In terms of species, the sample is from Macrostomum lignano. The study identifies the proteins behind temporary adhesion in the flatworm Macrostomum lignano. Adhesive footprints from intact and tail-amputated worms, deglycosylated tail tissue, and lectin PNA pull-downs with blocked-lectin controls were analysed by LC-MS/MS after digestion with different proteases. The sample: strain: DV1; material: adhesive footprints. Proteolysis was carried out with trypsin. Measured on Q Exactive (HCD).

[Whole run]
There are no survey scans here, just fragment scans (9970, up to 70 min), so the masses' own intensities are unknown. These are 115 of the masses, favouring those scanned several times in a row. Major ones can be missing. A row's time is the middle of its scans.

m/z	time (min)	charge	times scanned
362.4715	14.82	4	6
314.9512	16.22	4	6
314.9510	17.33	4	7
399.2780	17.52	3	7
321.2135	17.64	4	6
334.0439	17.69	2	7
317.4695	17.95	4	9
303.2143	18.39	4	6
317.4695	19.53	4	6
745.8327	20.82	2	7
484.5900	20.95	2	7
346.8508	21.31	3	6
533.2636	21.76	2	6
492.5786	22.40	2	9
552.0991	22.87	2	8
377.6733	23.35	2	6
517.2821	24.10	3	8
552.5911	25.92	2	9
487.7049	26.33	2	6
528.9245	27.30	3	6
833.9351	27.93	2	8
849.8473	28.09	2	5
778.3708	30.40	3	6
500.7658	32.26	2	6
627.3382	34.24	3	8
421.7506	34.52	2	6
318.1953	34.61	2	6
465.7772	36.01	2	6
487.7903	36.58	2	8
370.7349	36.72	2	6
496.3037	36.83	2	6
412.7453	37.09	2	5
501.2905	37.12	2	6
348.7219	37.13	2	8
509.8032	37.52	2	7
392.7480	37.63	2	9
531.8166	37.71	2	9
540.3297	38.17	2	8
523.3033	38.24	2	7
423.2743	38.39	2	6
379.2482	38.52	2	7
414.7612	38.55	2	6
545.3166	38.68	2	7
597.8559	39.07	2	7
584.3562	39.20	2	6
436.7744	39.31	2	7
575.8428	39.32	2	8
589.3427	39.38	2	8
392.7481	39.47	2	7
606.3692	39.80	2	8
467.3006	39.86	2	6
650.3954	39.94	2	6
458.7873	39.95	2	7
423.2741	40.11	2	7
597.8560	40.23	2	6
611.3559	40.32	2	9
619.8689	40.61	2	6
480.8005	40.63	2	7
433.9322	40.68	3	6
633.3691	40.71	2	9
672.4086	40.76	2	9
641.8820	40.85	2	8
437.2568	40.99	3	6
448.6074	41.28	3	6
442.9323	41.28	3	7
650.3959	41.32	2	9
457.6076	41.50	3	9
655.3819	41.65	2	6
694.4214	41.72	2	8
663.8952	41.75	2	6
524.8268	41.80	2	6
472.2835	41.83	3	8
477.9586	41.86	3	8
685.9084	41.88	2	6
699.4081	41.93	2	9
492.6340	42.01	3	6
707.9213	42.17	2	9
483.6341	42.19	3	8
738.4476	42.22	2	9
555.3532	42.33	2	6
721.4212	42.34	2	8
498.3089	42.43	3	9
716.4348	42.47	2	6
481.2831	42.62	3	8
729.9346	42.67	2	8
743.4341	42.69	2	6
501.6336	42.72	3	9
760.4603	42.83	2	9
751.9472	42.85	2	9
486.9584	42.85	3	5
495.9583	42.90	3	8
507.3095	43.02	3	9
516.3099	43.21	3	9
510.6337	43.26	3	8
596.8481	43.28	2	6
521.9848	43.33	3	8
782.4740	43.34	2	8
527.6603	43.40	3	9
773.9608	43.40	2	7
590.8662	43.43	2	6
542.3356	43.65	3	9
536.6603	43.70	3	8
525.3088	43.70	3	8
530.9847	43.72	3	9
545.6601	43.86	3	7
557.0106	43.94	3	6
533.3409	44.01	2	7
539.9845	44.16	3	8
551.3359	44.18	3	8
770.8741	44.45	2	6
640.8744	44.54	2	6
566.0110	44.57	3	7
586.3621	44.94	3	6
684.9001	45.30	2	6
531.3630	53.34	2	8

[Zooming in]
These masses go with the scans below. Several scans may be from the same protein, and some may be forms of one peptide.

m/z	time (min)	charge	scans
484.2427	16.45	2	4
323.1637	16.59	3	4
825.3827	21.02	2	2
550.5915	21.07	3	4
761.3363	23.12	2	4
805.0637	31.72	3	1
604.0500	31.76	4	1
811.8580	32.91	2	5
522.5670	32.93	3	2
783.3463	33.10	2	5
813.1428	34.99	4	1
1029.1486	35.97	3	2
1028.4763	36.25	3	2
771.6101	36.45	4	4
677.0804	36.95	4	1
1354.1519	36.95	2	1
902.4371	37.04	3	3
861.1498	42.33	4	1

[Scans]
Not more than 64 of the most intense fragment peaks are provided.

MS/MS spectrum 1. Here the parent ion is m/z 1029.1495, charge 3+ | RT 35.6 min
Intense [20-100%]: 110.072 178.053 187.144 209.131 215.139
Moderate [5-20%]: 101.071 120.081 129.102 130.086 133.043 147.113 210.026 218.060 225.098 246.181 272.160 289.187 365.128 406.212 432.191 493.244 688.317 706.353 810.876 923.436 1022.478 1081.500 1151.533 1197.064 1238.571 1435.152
Call: TLGC(cam)FIDTGDRDLPFHSAGTTDVNSC(cam)VK at M+2
How sure: 90%
Other candidates: -
Peak annotations: 187.144 = a2, 110.072 = immonium H, 215.139 = b2, 1238.571 = y12, 147.113 = y1, 246.181 = y2, 706.353 = y6, 272.160 = b3, 688.317 = y13^2, 129.102 = y1-H2O, 133.043 = immonium C(cam), 923.436 = b16^2, 130.086 = y1-NH3, 365.128 = GC(cam)F internal, 218.060 = GC(cam) internal, 493.244 = y4, 1151.533 = y11, 432.191 = b4, 406.212 = y3, 1435.152 = y26^2, 1081.500 = b20^2, 1022.478 = precursor-H2O^3, 225.098 = HS internal, 120.081 = immonium F

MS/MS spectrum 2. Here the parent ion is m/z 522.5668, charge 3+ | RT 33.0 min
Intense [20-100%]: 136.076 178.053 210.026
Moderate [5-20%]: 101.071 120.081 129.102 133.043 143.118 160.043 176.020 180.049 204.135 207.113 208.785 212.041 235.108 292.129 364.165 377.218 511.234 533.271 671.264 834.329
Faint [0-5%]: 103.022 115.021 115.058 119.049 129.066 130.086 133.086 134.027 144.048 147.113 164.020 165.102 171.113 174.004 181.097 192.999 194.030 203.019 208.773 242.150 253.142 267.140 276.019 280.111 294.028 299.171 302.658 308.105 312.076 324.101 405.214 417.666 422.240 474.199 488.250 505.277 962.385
Call: YAGLQAGAYC(cam)FC(cam)GK
How sure: 99%
Other candidates: -
Peak annotations: 136.076 = immonium Y, 364.165 = y3, 207.113 = a2, 511.234 = y4, 671.264 = y5, 120.081 = immonium F, 292.129 = b3, 133.043 = immonium C(cam), 204.135 = y2, 129.102 = y1-H2O, 101.071 = immonium Q, 143.118 = GL-CO internal, 235.108 = b2, 533.271 = b5, 377.218 = a4, 834.329 = y6, 308.105 = C(cam)F internal, 405.214 = b4, 324.101 = YC(cam) internal, 280.111 = C(cam)F-CO internal, 147.113 = y1, 130.086 = y1-NH3, 171.113 = GL internal, 417.666 = y6^2, 505.277 = a5, 299.171 = GLQ internal, 242.150 = LQ internal, 962.385 = y8, 129.066 = AG internal

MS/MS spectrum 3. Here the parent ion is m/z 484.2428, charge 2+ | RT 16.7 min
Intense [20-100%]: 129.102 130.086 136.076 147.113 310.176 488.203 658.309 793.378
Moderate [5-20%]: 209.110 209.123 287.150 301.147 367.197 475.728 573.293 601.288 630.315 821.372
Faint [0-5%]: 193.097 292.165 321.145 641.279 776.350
Call: RC(cam)GNLGYK
How sure: 95%
Other candidates: -
Peak annotations: 136.076 = immonium Y, 147.113 = y1, 129.102 = y1-H2O, 130.086 = y1-NH3, 658.309 = b6, 793.378 = a7, 488.203 = b4, 310.176 = y2, 821.372 = b7, 573.293 = a5, 367.197 = y3, 475.728 = precursor-NH3^2, 601.288 = b5, 630.315 = a6, 301.147 = b5^2, 641.279 = b6-NH3, 292.165 = y2-H2O, 321.145 = b6-NH3^2

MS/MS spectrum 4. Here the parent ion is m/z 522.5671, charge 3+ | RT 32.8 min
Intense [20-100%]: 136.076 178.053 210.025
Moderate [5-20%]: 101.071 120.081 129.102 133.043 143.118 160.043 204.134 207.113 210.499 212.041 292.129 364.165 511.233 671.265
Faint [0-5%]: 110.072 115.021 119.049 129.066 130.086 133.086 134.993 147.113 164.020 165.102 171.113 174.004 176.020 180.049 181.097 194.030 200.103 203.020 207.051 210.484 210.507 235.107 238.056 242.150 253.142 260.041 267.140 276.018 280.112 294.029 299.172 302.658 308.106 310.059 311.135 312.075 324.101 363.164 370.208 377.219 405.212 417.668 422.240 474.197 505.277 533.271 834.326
The same precursor as scan 2 and at about the same time. The peaks in common include scan 2's b5, y1, y2, y3, y4, y5, y6 and y6^2.
Call: YAGLQAGAYC(cam)FC(cam)GK
How sure: 99%
Other candidates: -
Peak annotations: 136.076 = immonium Y, 364.165 = y3, 207.113 = a2, 511.233 = y4, 671.265 = y5, 120.081 = immonium F, 133.043 = immonium C(cam), 292.129 = b3, 204.134 = y2, 129.102 = y1-H2O, 101.071 = immonium Q, 235.107 = b2, 834.326 = y6, 533.271 = b5, 377.219 = a4, 147.113 = y1, 405.212 = b4, 130.086 = y1-NH3, 299.172 = GLQ internal, 370.208 = AGLQ internal, 242.150 = AGL internal, 417.668 = y6^2, 363.164 = AGAY internal, 200.103 = AGA internal, 505.277 = a5

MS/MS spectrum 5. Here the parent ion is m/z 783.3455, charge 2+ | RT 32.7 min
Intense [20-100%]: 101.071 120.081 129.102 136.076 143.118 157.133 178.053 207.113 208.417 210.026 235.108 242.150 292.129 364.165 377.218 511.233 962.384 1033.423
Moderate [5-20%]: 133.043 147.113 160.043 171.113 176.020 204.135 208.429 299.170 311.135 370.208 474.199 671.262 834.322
The same neutral mass as scan 2, in a different charge state and at about the same time. Shared peaks include that scan's b3, y1, y2, y3, y4, y5, y6 and y8.
Call: YAGLQAGAYC(cam)FC(cam)GK
How sure: 99%
Other candidates: -
Peak annotations: 292.129 = b3, 136.076 = immonium Y, 235.108 = b2, 207.113 = a2, 364.165 = y3, 1033.423 = y9, 962.384 = y8, 511.233 = y4, 143.118 = GL-CO internal, 129.102 = y1-H2O, 101.071 = immonium Q, 120.081 = immonium F, 242.150 = LQ internal, 204.135 = y2, 671.262 = y5, 834.322 = y6, 171.113 = GL internal, 299.170 = GLQ internal, 370.208 = AGLQ internal, 133.043 = immonium C(cam), 147.113 = y1

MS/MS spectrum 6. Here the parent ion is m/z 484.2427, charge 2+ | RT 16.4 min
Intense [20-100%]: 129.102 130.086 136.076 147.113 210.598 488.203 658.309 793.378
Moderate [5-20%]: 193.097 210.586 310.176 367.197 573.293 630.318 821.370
Same precursor as scan 3 and at about the same time. Recurring here: scan 3's b4, b6, b7, y1, y2 and y3.
Call: RC(cam)GNLGYK
How sure: 98%
Other candidates: -
Peak annotations: 136.076 = immonium Y, 130.086 = y1-NH3, 147.113 = y1, 129.102 = y1-H2O, 658.309 = b6, 488.203 = b4, 793.378 = a7, 310.176 = y2, 821.370 = b7, 367.197 = y3, 630.318 = a6

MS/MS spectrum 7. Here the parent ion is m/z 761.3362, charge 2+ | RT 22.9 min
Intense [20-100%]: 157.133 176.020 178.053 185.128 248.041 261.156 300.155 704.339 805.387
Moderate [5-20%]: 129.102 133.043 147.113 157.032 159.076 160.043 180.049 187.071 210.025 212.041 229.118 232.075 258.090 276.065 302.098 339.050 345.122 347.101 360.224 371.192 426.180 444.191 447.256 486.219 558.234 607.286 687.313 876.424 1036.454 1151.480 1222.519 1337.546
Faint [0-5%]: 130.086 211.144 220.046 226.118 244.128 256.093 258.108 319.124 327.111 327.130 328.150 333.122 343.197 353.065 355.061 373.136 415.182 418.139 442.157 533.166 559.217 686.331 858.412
Call: ALDADC(cam)ATPC(cam)SVNK
How sure: 99%
Other candidates: -
Peak annotations: 704.339 = y6, 157.133 = a2, 300.155 = b3, 185.128 = b2, 805.387 = y7, 261.156 = y2, 876.424 = y8, 1036.454 = y9, 1151.480 = y10, 447.256 = y4, 302.098 = DAD internal, 187.071 = DA internal, 1337.546 = y12, 229.118 = LD internal, 133.043 = immonium C(cam), 129.102 = y1-H2O, 444.191 = PC(cam)SV internal, 347.101 = ADC(cam) internal, 159.076 = DA-CO internal, 258.090 = PC(cam) internal, 486.219 = b5, 147.113 = y1, 1222.519 = y11, 345.122 = PC(cam)S internal, 360.224 = y3, 371.192 = b4, 558.234 = PC(cam)SVN internal, 687.313 = y6-NH3, 607.286 = y5, 232.075 = C(cam)A internal, 276.065 = DC(cam) internal, 333.122 = C(cam)AT internal, 415.182 = LDAD internal, 343.197 = y3-NH3, 244.128 = y2-NH3, 130.086 = y1-NH3, 418.139 = ADC(cam)A internal, 858.412 = y8-H2O, 686.331 = y6-H2O, 327.111 = PC(cam)S-H2O internal

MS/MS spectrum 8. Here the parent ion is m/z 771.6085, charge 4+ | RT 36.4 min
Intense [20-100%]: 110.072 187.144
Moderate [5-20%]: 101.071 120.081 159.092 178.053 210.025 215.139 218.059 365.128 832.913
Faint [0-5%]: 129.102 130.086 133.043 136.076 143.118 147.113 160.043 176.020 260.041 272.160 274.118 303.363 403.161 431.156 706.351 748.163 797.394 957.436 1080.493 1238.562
Call: TLGC(cam)FIDTGDRDLPFHSAGTTDVNSC(cam)VK
How sure: 60%
Other candidates: anything else (40%)
Peak annotations: 187.144 = a2, 110.072 = immonium H, 215.139 = b2, 218.059 = GC(cam) internal, 120.081 = immonium F, 365.128 = GC(cam)F internal, 129.102 = y1-H2O, 147.113 = y1, 1080.493 = y10, 133.043 = immonium C(cam), 130.086 = y1-NH3, 1238.562 = y12, 706.351 = y6, 272.160 = b3

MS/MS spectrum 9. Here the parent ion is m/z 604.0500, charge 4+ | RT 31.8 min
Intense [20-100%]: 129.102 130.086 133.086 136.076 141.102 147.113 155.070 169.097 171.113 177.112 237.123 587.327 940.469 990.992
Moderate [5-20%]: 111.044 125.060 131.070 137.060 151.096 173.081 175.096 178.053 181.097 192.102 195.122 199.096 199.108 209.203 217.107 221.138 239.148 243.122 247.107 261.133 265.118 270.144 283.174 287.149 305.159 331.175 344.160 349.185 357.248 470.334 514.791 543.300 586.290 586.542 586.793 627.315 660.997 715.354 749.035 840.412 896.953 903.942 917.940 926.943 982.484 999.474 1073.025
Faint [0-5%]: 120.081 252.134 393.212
Call: APTYTSLGC(cam)YRDTGERDLPLK
How sure: 99%
Other candidates: -
Peak annotations: 141.102 = a2, 136.076 = immonium Y, 147.113 = y1, 990.992 = y17^2, 129.102 = y1-H2O, 130.086 = y1-NH3, 169.097 = b2, 940.469 = y16^2, 840.412 = y14^2, 660.997 = y17^3, 514.791 = y9^2, 896.953 = y15^2, 586.542 = y20^4 13C, 627.315 = y16^3, 715.354 = y18^3, 586.793 = y20^4 13C2, 749.035 = y19^3, 586.290 = y20^4, 470.334 = y4, 270.144 = b3, 982.484 = y17-NH3^2, 357.248 = y3, 252.134 = b3-H2O

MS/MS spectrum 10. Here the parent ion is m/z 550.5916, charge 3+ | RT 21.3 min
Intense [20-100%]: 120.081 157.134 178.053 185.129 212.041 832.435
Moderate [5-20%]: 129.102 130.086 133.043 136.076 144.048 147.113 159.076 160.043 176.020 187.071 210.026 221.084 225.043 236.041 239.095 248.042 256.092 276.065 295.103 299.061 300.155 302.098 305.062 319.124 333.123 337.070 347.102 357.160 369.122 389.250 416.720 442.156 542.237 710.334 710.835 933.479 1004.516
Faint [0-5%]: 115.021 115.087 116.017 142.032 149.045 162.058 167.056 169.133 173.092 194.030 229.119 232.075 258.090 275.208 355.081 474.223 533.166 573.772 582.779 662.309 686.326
Relative to scan 7, the neutral mass is about 128.10 Da heavier. Recurring here: scan 7's b2, b3 and y1. Moved by the same mass: that scan's y2 to 389.250 (y3 here), y6 to 832.435 (y7 here), y7 to 933.479 (y8 here), y8 to 1004.516 (y9 here).
Call: ALDADC(cam)ATPC(cam)SVNKK
How sure: 99%
Other candidates: -
Peak annotations: 157.134 = a2, 832.435 = y7, 185.129 = b2, 129.102 = y1-H2O, 133.043 = immonium C(cam), 147.113 = y1, 347.102 = ADC(cam) internal, 933.479 = y8, 302.098 = DAD internal, 130.086 = y1-NH3, 300.155 = b3, 416.720 = y7^2, 389.250 = y3, 1004.516 = y9, 333.123 = C(cam)AT internal, 275.208 = y2, 582.779 = y10^2, 573.772 = y10-H2O^2, 686.326 = PC(cam)SVNK internal

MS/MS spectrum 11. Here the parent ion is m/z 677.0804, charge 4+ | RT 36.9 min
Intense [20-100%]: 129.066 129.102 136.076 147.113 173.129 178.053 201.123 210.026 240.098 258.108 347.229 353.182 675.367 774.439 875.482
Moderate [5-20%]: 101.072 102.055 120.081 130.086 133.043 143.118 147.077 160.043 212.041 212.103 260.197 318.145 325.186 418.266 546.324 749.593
Call: EQIC(cam)GGGWHNSVYATGLTVEQASLK
How sure: 90%
Other candidates: -
Peak annotations: 136.076 = immonium Y, 675.367 = y6, 240.098 = b2-H2O, 258.108 = b2, 875.482 = y8, 147.113 = y1, 347.229 = y3, 774.439 = y7, 353.182 = b3-H2O, 129.102 = y1-H2O, 201.123 = y4-NH3^2, 418.266 = y4, 546.324 = y5, 130.086 = y1-NH3, 133.043 = immonium C(cam), 102.055 = a1, 260.197 = y2, 101.072 = immonium Q

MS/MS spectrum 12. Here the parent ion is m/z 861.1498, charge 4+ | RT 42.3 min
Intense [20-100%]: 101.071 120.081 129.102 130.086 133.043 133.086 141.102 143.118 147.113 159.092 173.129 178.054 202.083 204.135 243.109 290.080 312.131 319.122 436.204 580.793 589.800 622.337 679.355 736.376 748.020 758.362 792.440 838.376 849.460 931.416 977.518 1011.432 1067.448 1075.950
Call: (cam)-KGFAFAGLQNSIEC(cam)WC(cam)GNQFGRYGSLSSDK
How sure: 30%
Other candidates: anything else (70%)
Peak annotations: 736.376 = b7, 159.092 = immonium W, 120.081 = immonium F, 849.460 = b8, 1075.950 = y18^2, 679.355 = b6, 1011.432 = y17^2, 129.102 = y1-H2O, 931.416 = y16^2, 133.043 = immonium C(cam), 147.113 = y1, 101.071 = immonium Q, 758.362 = y14^2, 838.376 = y15^2, 436.204 = y4, 1067.448 = y18-NH3^2, 977.518 = b9, 580.793 = b11-H2O^2, 243.109 = QN internal, 589.800 = b11^2, 290.080 = EC(cam) internal, 202.083 = NS internal, 130.086 = y1-NH3

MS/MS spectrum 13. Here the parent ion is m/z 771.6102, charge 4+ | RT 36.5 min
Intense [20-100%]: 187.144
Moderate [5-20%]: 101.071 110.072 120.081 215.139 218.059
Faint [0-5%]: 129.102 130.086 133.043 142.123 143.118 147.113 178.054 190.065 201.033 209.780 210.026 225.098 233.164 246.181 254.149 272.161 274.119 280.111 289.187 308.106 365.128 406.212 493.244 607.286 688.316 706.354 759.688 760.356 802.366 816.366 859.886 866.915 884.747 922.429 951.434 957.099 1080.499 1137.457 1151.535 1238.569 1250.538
Call: TLGC(cam)FIDTGDRDLPFHSAGTTDVNSC(cam)VK
How sure: 99%
Other candidates: -
Peak annotations: 187.144 = a2, 110.072 = immonium H, 215.139 = b2, 218.059 = GC(cam) internal, 120.081 = immonium F, 147.113 = y1, 957.099 = y26^3, 365.128 = GC(cam)F internal, 133.043 = immonium C(cam), 1238.569 = y12, 1080.499 = y10, 129.102 = y1-H2O, 607.286 = y5, 130.086 = y1-NH3, 246.181 = y2, 272.161 = b3, 706.354 = y6, 493.244 = y4, 688.316 = y13^2, 1151.535 = y11, 406.212 = y3, 254.149 = b3-H2O, 225.098 = HS internal, 866.915 = y16^2, 922.429 = y8, 190.065 = GC(cam)-CO internal, 280.111 = C(cam)F-CO internal, 884.747 = y24^3, 308.106 = C(cam)F internal, 759.688 = y21^3

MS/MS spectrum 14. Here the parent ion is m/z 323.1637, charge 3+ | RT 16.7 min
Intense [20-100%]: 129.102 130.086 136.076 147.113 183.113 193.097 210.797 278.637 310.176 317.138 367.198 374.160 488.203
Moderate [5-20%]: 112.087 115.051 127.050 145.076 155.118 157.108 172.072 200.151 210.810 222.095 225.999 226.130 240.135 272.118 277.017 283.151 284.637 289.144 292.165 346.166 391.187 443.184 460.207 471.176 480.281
The same neutral mass as scan 6, at another charge and at about the same time. Shared peaks include scan 6's b4, y1, y2 and y3.
Call: RC(cam)GNLGYK
How sure: 99%
Other candidates: -
Peak annotations: 147.113 = y1, 488.203 = b4, 129.102 = y1-H2O, 130.086 = y1-NH3, 367.198 = y3, 136.076 = immonium Y, 317.138 = b2, 310.176 = y2, 374.160 = b3, 460.207 = a4, 112.087 = immonium R-NH3, 471.176 = b4-NH3, 289.144 = a2, 292.165 = y2-H2O, 346.166 = a3, 480.281 = y4, 172.072 = GN internal

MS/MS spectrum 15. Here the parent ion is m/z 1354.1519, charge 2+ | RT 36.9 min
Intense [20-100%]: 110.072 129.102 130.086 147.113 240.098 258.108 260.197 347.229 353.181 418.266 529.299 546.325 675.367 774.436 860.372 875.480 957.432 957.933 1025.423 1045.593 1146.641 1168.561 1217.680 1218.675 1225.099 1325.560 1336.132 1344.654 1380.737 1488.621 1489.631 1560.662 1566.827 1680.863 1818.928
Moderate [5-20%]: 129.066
Call: EQIC(cam)GGGWHNSVYATGLTVEQASLK at M+2
How sure: 50%
Other candidates: EQIC(cam)GGGWHN(deam)SVYATGLTVEQASLK at M+1 (50%)
Deamidation and a 13C precursor both add about 1 Da.
Peak annotations (first sequence): 675.367 = y6, 347.229 = y3, 258.108 = b2, 418.266 = y4, 1344.654 = precursor-NH3^2, 147.113 = y1, 546.325 = y5, 1380.737 = y13, 240.098 = b2-H2O, 1045.593 = y10, 129.102 = y1-H2O, 1218.675 = y12 13C, 1025.423 = b9, 1146.641 = y11, 875.480 = y8, 774.436 = y7, 957.933 = b18-NH3^2, 1217.680 = y12, 529.299 = y5-NH3, 260.197 = y2, 1325.560 = b12, 1680.863 = y16, 1489.631 = b13 13C, 1566.827 = y15, 353.181 = b3-H2O, 110.072 = immonium H, 130.086 = y1-NH3, 957.432 = b18-H2O^2, 1488.621 = b13

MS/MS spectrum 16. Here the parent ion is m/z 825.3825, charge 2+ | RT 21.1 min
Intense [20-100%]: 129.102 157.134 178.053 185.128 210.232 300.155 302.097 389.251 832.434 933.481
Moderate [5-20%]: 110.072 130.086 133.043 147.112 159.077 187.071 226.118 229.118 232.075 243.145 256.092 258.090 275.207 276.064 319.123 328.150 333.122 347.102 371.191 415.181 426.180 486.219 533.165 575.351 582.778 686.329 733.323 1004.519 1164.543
Same neutral mass as scan 10, at another charge and at about the same time. The peaks in common include scan 10's b3, y1, y2, y3, y7, y8, y9 and y10^2.
Call: ALDADC(cam)ATPC(cam)SVNKK
How sure: 99%
Other candidates: -
Peak annotations: 157.134 = a2, 832.434 = y7, 300.155 = b3, 185.128 = b2, 389.251 = y3, 933.481 = y8, 129.102 = y1-H2O, 302.097 = DAD internal, 1004.519 = y9, 371.191 = b4, 347.102 = ADC(cam) internal, 686.329 = PC(cam)SVNK internal, 159.077 = DA-CO internal, 486.219 = b5, 229.118 = LD internal, 147.112 = y1, 575.351 = y5, 275.207 = y2, 582.778 = y10^2, 1164.543 = y10, 243.145 = NK internal, 133.043 = immonium C(cam), 130.086 = y1-NH3, 258.090 = PC(cam) internal, 187.071 = DA internal, 733.323 = y13^2, 333.122 = C(cam)AT internal, 415.181 = LDAD internal, 232.075 = C(cam)A internal, 276.064 = DC(cam) internal

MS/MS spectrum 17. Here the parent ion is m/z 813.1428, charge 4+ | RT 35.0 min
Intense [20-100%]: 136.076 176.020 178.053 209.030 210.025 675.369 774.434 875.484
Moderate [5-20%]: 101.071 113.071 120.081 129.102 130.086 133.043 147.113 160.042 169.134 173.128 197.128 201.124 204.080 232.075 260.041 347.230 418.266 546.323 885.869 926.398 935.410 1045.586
Compared with scan 11, this peptide measures about 544.25 Da heavier. The peaks in common include scan 11's y1, y3, y4, y5, y6, y7 and y8.
Call: C(cam)AANKEQIC(cam)GGGWHNSVYATGLTVEQASLK
How sure: 90%
Other candidates: -
Peak annotations: 136.076 = immonium Y, 875.484 = y8, 675.369 = y6, 774.434 = y7, 129.102 = y1-H2O, 935.410 = b17^2, 204.080 = a2, 232.075 = b2, 546.323 = y5, 418.266 = y4, 147.113 = y1, 101.071 = immonium Q, 926.398 = b17-H2O^2, 1045.586 = y10, 201.124 = y4-NH3^2, 885.869 = b16^2, 347.230 = y3, 133.043 = a1, 130.086 = y1-NH3

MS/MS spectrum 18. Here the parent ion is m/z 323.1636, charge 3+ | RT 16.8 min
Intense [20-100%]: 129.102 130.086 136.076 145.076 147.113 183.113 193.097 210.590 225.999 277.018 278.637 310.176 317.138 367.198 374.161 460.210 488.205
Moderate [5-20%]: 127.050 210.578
Same precursor as scan 14 and at about the same time. Shared peaks include that scan's b2, b3, b4, y1, y2 and y3.
Call: RC(cam)GNLGYK
How sure: 99%
Other candidates: -
Peak annotations: 147.113 = y1, 488.205 = b4, 367.198 = y3, 129.102 = y1-H2O, 130.086 = y1-NH3, 136.076 = immonium Y, 310.176 = y2, 317.138 = b2, 374.161 = b3, 460.210 = a4

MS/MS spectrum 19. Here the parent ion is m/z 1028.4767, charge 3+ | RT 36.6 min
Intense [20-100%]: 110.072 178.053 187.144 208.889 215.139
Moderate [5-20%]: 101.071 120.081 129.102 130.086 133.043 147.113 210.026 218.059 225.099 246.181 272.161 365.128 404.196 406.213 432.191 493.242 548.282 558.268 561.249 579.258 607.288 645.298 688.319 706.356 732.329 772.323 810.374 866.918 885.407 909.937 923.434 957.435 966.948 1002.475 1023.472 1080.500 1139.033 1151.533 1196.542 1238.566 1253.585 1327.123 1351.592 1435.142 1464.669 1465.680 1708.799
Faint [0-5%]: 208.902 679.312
Same neutral mass as scan 13, in a different charge state and at about the same time. Recurring here: that scan's y4, y5, y6, y10, y11, y12, y13^2 and y16^2.
Call: TLGC(cam)FIDTGDRDLPFHSAGTTDVNSC(cam)VK
How sure: 99%
Other candidates: -
Peak annotations: 187.144 = a2, 110.072 = immonium H, 215.139 = b2, 1238.566 = y12, 706.356 = y6, 1080.500 = y10, 688.319 = y13^2, 147.113 = y1, 1151.533 = y11, 493.242 = y4, 130.086 = y1-NH3, 607.288 = y5, 1139.033 = y21^2, 923.434 = b16^2, 218.059 = GC(cam) internal, 129.102 = y1-H2O, 133.043 = immonium C(cam), 406.213 = y3, 120.081 = immonium F, 1351.592 = b12, 432.191 = b4, 246.181 = y2, 365.128 = GC(cam)F internal, 272.161 = b3, 1196.542 = y22^2, 1023.472 = y9, 810.374 = y15^2, 966.948 = b17^2, 225.099 = HS internal, 866.918 = y16^2, 561.249 = b5-H2O, 1435.142 = y26^2, 579.258 = b5, 404.196 = a4, 1465.680 = b13 13C, 1002.475 = b18^2, 1708.799 = b15, 1464.669 = b13, 679.312 = y13-H2O^2

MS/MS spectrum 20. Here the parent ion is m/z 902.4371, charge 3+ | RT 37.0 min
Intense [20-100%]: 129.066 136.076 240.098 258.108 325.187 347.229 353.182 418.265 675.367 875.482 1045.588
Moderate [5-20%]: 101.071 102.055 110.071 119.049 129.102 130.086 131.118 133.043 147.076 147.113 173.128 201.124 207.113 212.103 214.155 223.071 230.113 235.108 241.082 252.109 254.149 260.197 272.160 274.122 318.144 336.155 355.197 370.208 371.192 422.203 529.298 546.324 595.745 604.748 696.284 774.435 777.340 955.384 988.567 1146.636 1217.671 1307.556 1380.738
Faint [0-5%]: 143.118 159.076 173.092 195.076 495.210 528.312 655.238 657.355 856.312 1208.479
The same neutral mass as scan 11, at another charge and at about the same time. Recurring here: that scan's y1, y2, y3, y4, y5, y6, y7 and y8.
Call: EQIC(cam)GGGWHNSVYATGLTVEQASLK
How sure: 99%
Other candidates: -
Peak annotations: 258.108 = b2, 136.076 = immonium Y, 240.098 = b2-H2O, 875.482 = y8, 353.182 = b3-H2O, 675.367 = y6, 1045.588 = y10, 347.229 = y3, 418.265 = y4, 774.435 = y7, 546.324 = y5, 102.055 = a1, 241.082 = b2-NH3, 147.113 = y1, 260.197 = y2, 371.192 = b3, 1146.636 = y11, 133.043 = immonium C(cam), 207.113 = YA-CO internal, 604.748 = b11-H2O^2, 130.086 = y1-NH3, 988.567 = y9, 318.144 = YAT-H2O internal, 1217.671 = y12, 235.108 = YA internal, 1380.738 = y13, 272.160 = TGL internal, 201.124 = y4-NH3^2, 129.102 = y1-H2O, 110.071 = immonium H, 274.122 = IC(cam) internal, 230.113 = a2, 1307.556 = b12-H2O, 254.149 = TGL-H2O internal, 101.071 = immonium Q, 252.109 = HN internal, 529.298 = y5-NH3, 336.155 = YAT internal, 159.076 = TG internal, 495.210 = GWHN internal, 173.092 = AT internal, 1208.479 = b11-H2O, 657.355 = y6-H2O, 528.312 = y5-H2O

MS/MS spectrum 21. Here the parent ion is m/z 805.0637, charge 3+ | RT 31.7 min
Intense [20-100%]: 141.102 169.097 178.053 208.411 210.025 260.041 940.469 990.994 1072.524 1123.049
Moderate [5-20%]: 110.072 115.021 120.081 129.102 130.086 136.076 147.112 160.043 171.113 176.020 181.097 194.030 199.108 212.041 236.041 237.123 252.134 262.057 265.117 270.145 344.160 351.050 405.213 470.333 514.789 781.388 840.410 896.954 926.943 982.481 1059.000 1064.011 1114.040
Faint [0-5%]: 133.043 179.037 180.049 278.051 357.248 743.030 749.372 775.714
Same neutral mass as scan 9, at another charge and at about the same time. Shared peaks include that scan's y1, y3, y4, y9^2, y14^2, y15^2, y16^2 and y17^2.
Call: APTYTSLGC(cam)YRDTGERDLPLK
How sure: 99%
Other candidates: -
Peak annotations: 1123.049 = y19^2, 990.994 = y17^2, 141.102 = a2, 1072.524 = y18^2, 169.097 = b2, 940.469 = y16^2, 129.102 = y1-H2O, 199.108 = PT internal, 270.145 = b3, 136.076 = immonium Y, 840.410 = y14^2, 171.113 = LG internal, 147.112 = y1, 237.123 = TY-CO internal, 781.388 = y20^3, 252.134 = b3-H2O, 470.333 = y4, 896.954 = y15^2, 130.086 = y1-NH3, 181.097 = PT-H2O internal, 1114.040 = y19-H2O^2, 514.789 = y9^2, 265.117 = TY internal, 982.481 = y17-NH3^2, 1064.011 = y18-NH3^2, 357.248 = y3, 133.043 = immonium C(cam)

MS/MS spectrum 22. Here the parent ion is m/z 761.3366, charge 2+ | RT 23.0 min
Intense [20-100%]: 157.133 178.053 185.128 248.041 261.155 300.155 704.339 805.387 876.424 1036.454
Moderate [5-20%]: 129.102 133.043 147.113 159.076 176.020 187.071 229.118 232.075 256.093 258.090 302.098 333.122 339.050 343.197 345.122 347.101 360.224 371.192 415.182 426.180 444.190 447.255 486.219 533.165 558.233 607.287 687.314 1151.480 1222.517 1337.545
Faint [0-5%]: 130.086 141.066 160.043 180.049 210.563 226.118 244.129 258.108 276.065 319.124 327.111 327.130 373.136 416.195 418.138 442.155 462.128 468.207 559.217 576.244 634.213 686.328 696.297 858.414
The same precursor as scan 7 and at about the same time. Shared peaks include that scan's y5, y6, y7, y8, y9, y10, y11 and y12.
Call: ALDADC(cam)ATPC(cam)SVNK
How sure: 99%
Other candidates: -
Peak annotations: 704.339 = y6, 157.133 = a2, 300.155 = b3, 185.128 = b2, 805.387 = y7, 261.155 = y2, 876.424 = y8, 1036.454 = y9, 1151.480 = y10, 447.255 = y4, 302.098 = DAD internal, 187.071 = DA internal, 1337.545 = y12, 229.118 = LD internal, 347.101 = ADC(cam) internal, 258.090 = PC(cam) internal, 444.190 = PC(cam)SV internal, 486.219 = b5, 133.043 = immonium C(cam), 1222.517 = y11, 129.102 = y1-H2O, 371.192 = b4, 159.076 = DA-CO internal, 360.224 = y3, 345.122 = PC(cam)S internal, 558.233 = PC(cam)SVN internal, 147.113 = y1, 687.314 = y6-NH3, 232.075 = C(cam)A internal, 607.287 = y5, 343.197 = y3-NH3, 415.182 = LDAD internal, 333.122 = C(cam)AT internal, 244.129 = y2-NH3, 276.065 = DC(cam) internal, 468.207 = b5-H2O, 686.328 = y6-H2O, 327.111 = PC(cam)S-H2O internal, 576.244 = y10^2, 130.086 = y1-NH3, 858.414 = y8-H2O, 418.138 = ADC(cam)A internal, 462.128 = DADC(cam) internal

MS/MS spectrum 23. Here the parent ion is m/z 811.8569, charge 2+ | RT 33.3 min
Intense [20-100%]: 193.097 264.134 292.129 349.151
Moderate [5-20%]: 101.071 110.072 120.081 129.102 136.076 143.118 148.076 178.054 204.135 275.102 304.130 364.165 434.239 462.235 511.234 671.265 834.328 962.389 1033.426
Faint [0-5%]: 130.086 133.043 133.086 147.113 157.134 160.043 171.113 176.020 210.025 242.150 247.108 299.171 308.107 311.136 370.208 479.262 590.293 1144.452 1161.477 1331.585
Compared with scan 4, the neutral mass is about 57.02 Da heavier. Recurring here: scan 4's y1, y2, y3, y4, y5 and y6. Moved by the same mass: scan 4's b2 to 292.129, b3 to 349.151, b4 to 462.235, b5 to 590.293.
Call: (cam)-YAGLQAGAYC(cam)FC(cam)GK
How sure: 70%
Other candidates: anything else (30%)
Peak annotations: 193.097 = a1, 264.134 = a2, 349.151 = b3, 292.129 = b2, 364.165 = y3, 1033.426 = y9, 136.076 = immonium Y, 511.234 = y4, 962.389 = y8, 671.265 = y5, 129.102 = y1-H2O, 834.328 = y6, 462.235 = b4, 204.135 = y2, 101.071 = immonium Q, 120.081 = immonium F, 434.239 = a4, 143.118 = GL-CO internal, 1144.452 = y10-NH3, 1331.585 = y12, 370.208 = AGLQ internal, 1161.477 = y10, 299.171 = GLQ internal, 242.150 = LQ internal, 590.293 = b5, 147.113 = y1, 308.107 = C(cam)F internal, 130.086 = y1-NH3, 171.113 = GL internal, 133.043 = immonium C(cam)

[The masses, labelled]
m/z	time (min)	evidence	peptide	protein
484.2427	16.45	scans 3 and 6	RC(cam)GNLGYK	WSC domain-containing protein (A0A267G580)
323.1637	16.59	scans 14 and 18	RC(cam)GNLGYK	WSC domain-containing protein (A0A267G580)
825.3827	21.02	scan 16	ALDADC(cam)ATPC(cam)SVNKK	WSC domain-containing protein (A0A267G580)
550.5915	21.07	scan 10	ALDADC(cam)ATPC(cam)SVNKK	WSC domain-containing protein (A0A267G580)
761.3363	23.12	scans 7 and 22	ALDADC(cam)ATPC(cam)SVNK	WSC domain-containing protein (A0A267G580)
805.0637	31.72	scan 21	APTYTSLGC(cam)YRDTGERDLPLK	WSC domain-containing protein (A0A267G580)
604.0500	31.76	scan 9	APTYTSLGC(cam)YRDTGERDLPLK	WSC domain-containing protein (A0A267G580)
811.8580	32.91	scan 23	(cam)-YAGLQAGAYC(cam)FC(cam)GK (uncertain)	WSC domain-containing protein (A0A267G580), if the peptide is right
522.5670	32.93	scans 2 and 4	YAGLQAGAYC(cam)FC(cam)GK	WSC domain-containing protein (A0A267G580)
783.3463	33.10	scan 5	YAGLQAGAYC(cam)FC(cam)GK	WSC domain-containing protein (A0A267G580)
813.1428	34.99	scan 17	C(cam)AANKEQIC(cam)GGGWHNSVYATGLTVEQASLK	WSC domain-containing protein (A0A267G580)
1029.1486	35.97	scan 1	TLGC(cam)FIDTGDRDLPFHSAGTTDVNSC(cam)VK at M+2	WSC domain-containing protein (A0A267G580)
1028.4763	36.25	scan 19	TLGC(cam)FIDTGDRDLPFHSAGTTDVNSC(cam)VK	WSC domain-containing protein (A0A267G580)
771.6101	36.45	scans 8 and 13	TLGC(cam)FIDTGDRDLPFHSAGTTDVNSC(cam)VK	WSC domain-containing protein (A0A267G580)
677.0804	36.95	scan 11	EQIC(cam)GGGWHNSVYATGLTVEQASLK	WSC domain-containing protein (A0A267G580)
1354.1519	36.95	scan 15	EQIC(cam)GGGWHNSVYATGLTVEQASLK at M+2 (uncertain)	WSC domain-containing protein (A0A267G580)
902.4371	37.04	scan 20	EQIC(cam)GGGWHNSVYATGLTVEQASLK	WSC domain-containing protein (A0A267G580)
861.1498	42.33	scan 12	(cam)-KGFAFAGLQNSIEC(cam)WC(cam)GNQFGRYGSLSSDK (only a guess)	a variant or close relative of WSC domain-containing protein (A0A267G580), if the peptide is right

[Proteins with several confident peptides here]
- Scans 1, 2, 3, 4, 5, 6, 7, 9, 10, 11, 13, 14, 15, 16, 17, 18, 19, 20, 21 and 22: 8 peptides of WSC domain-containing protein (BOX15_Mlig032065g1, A0A267G580). These scans cover residues 26-46, 98-177 and 185-199 of its 1483 residues. Scans 8, 12 and 23 may belong here too.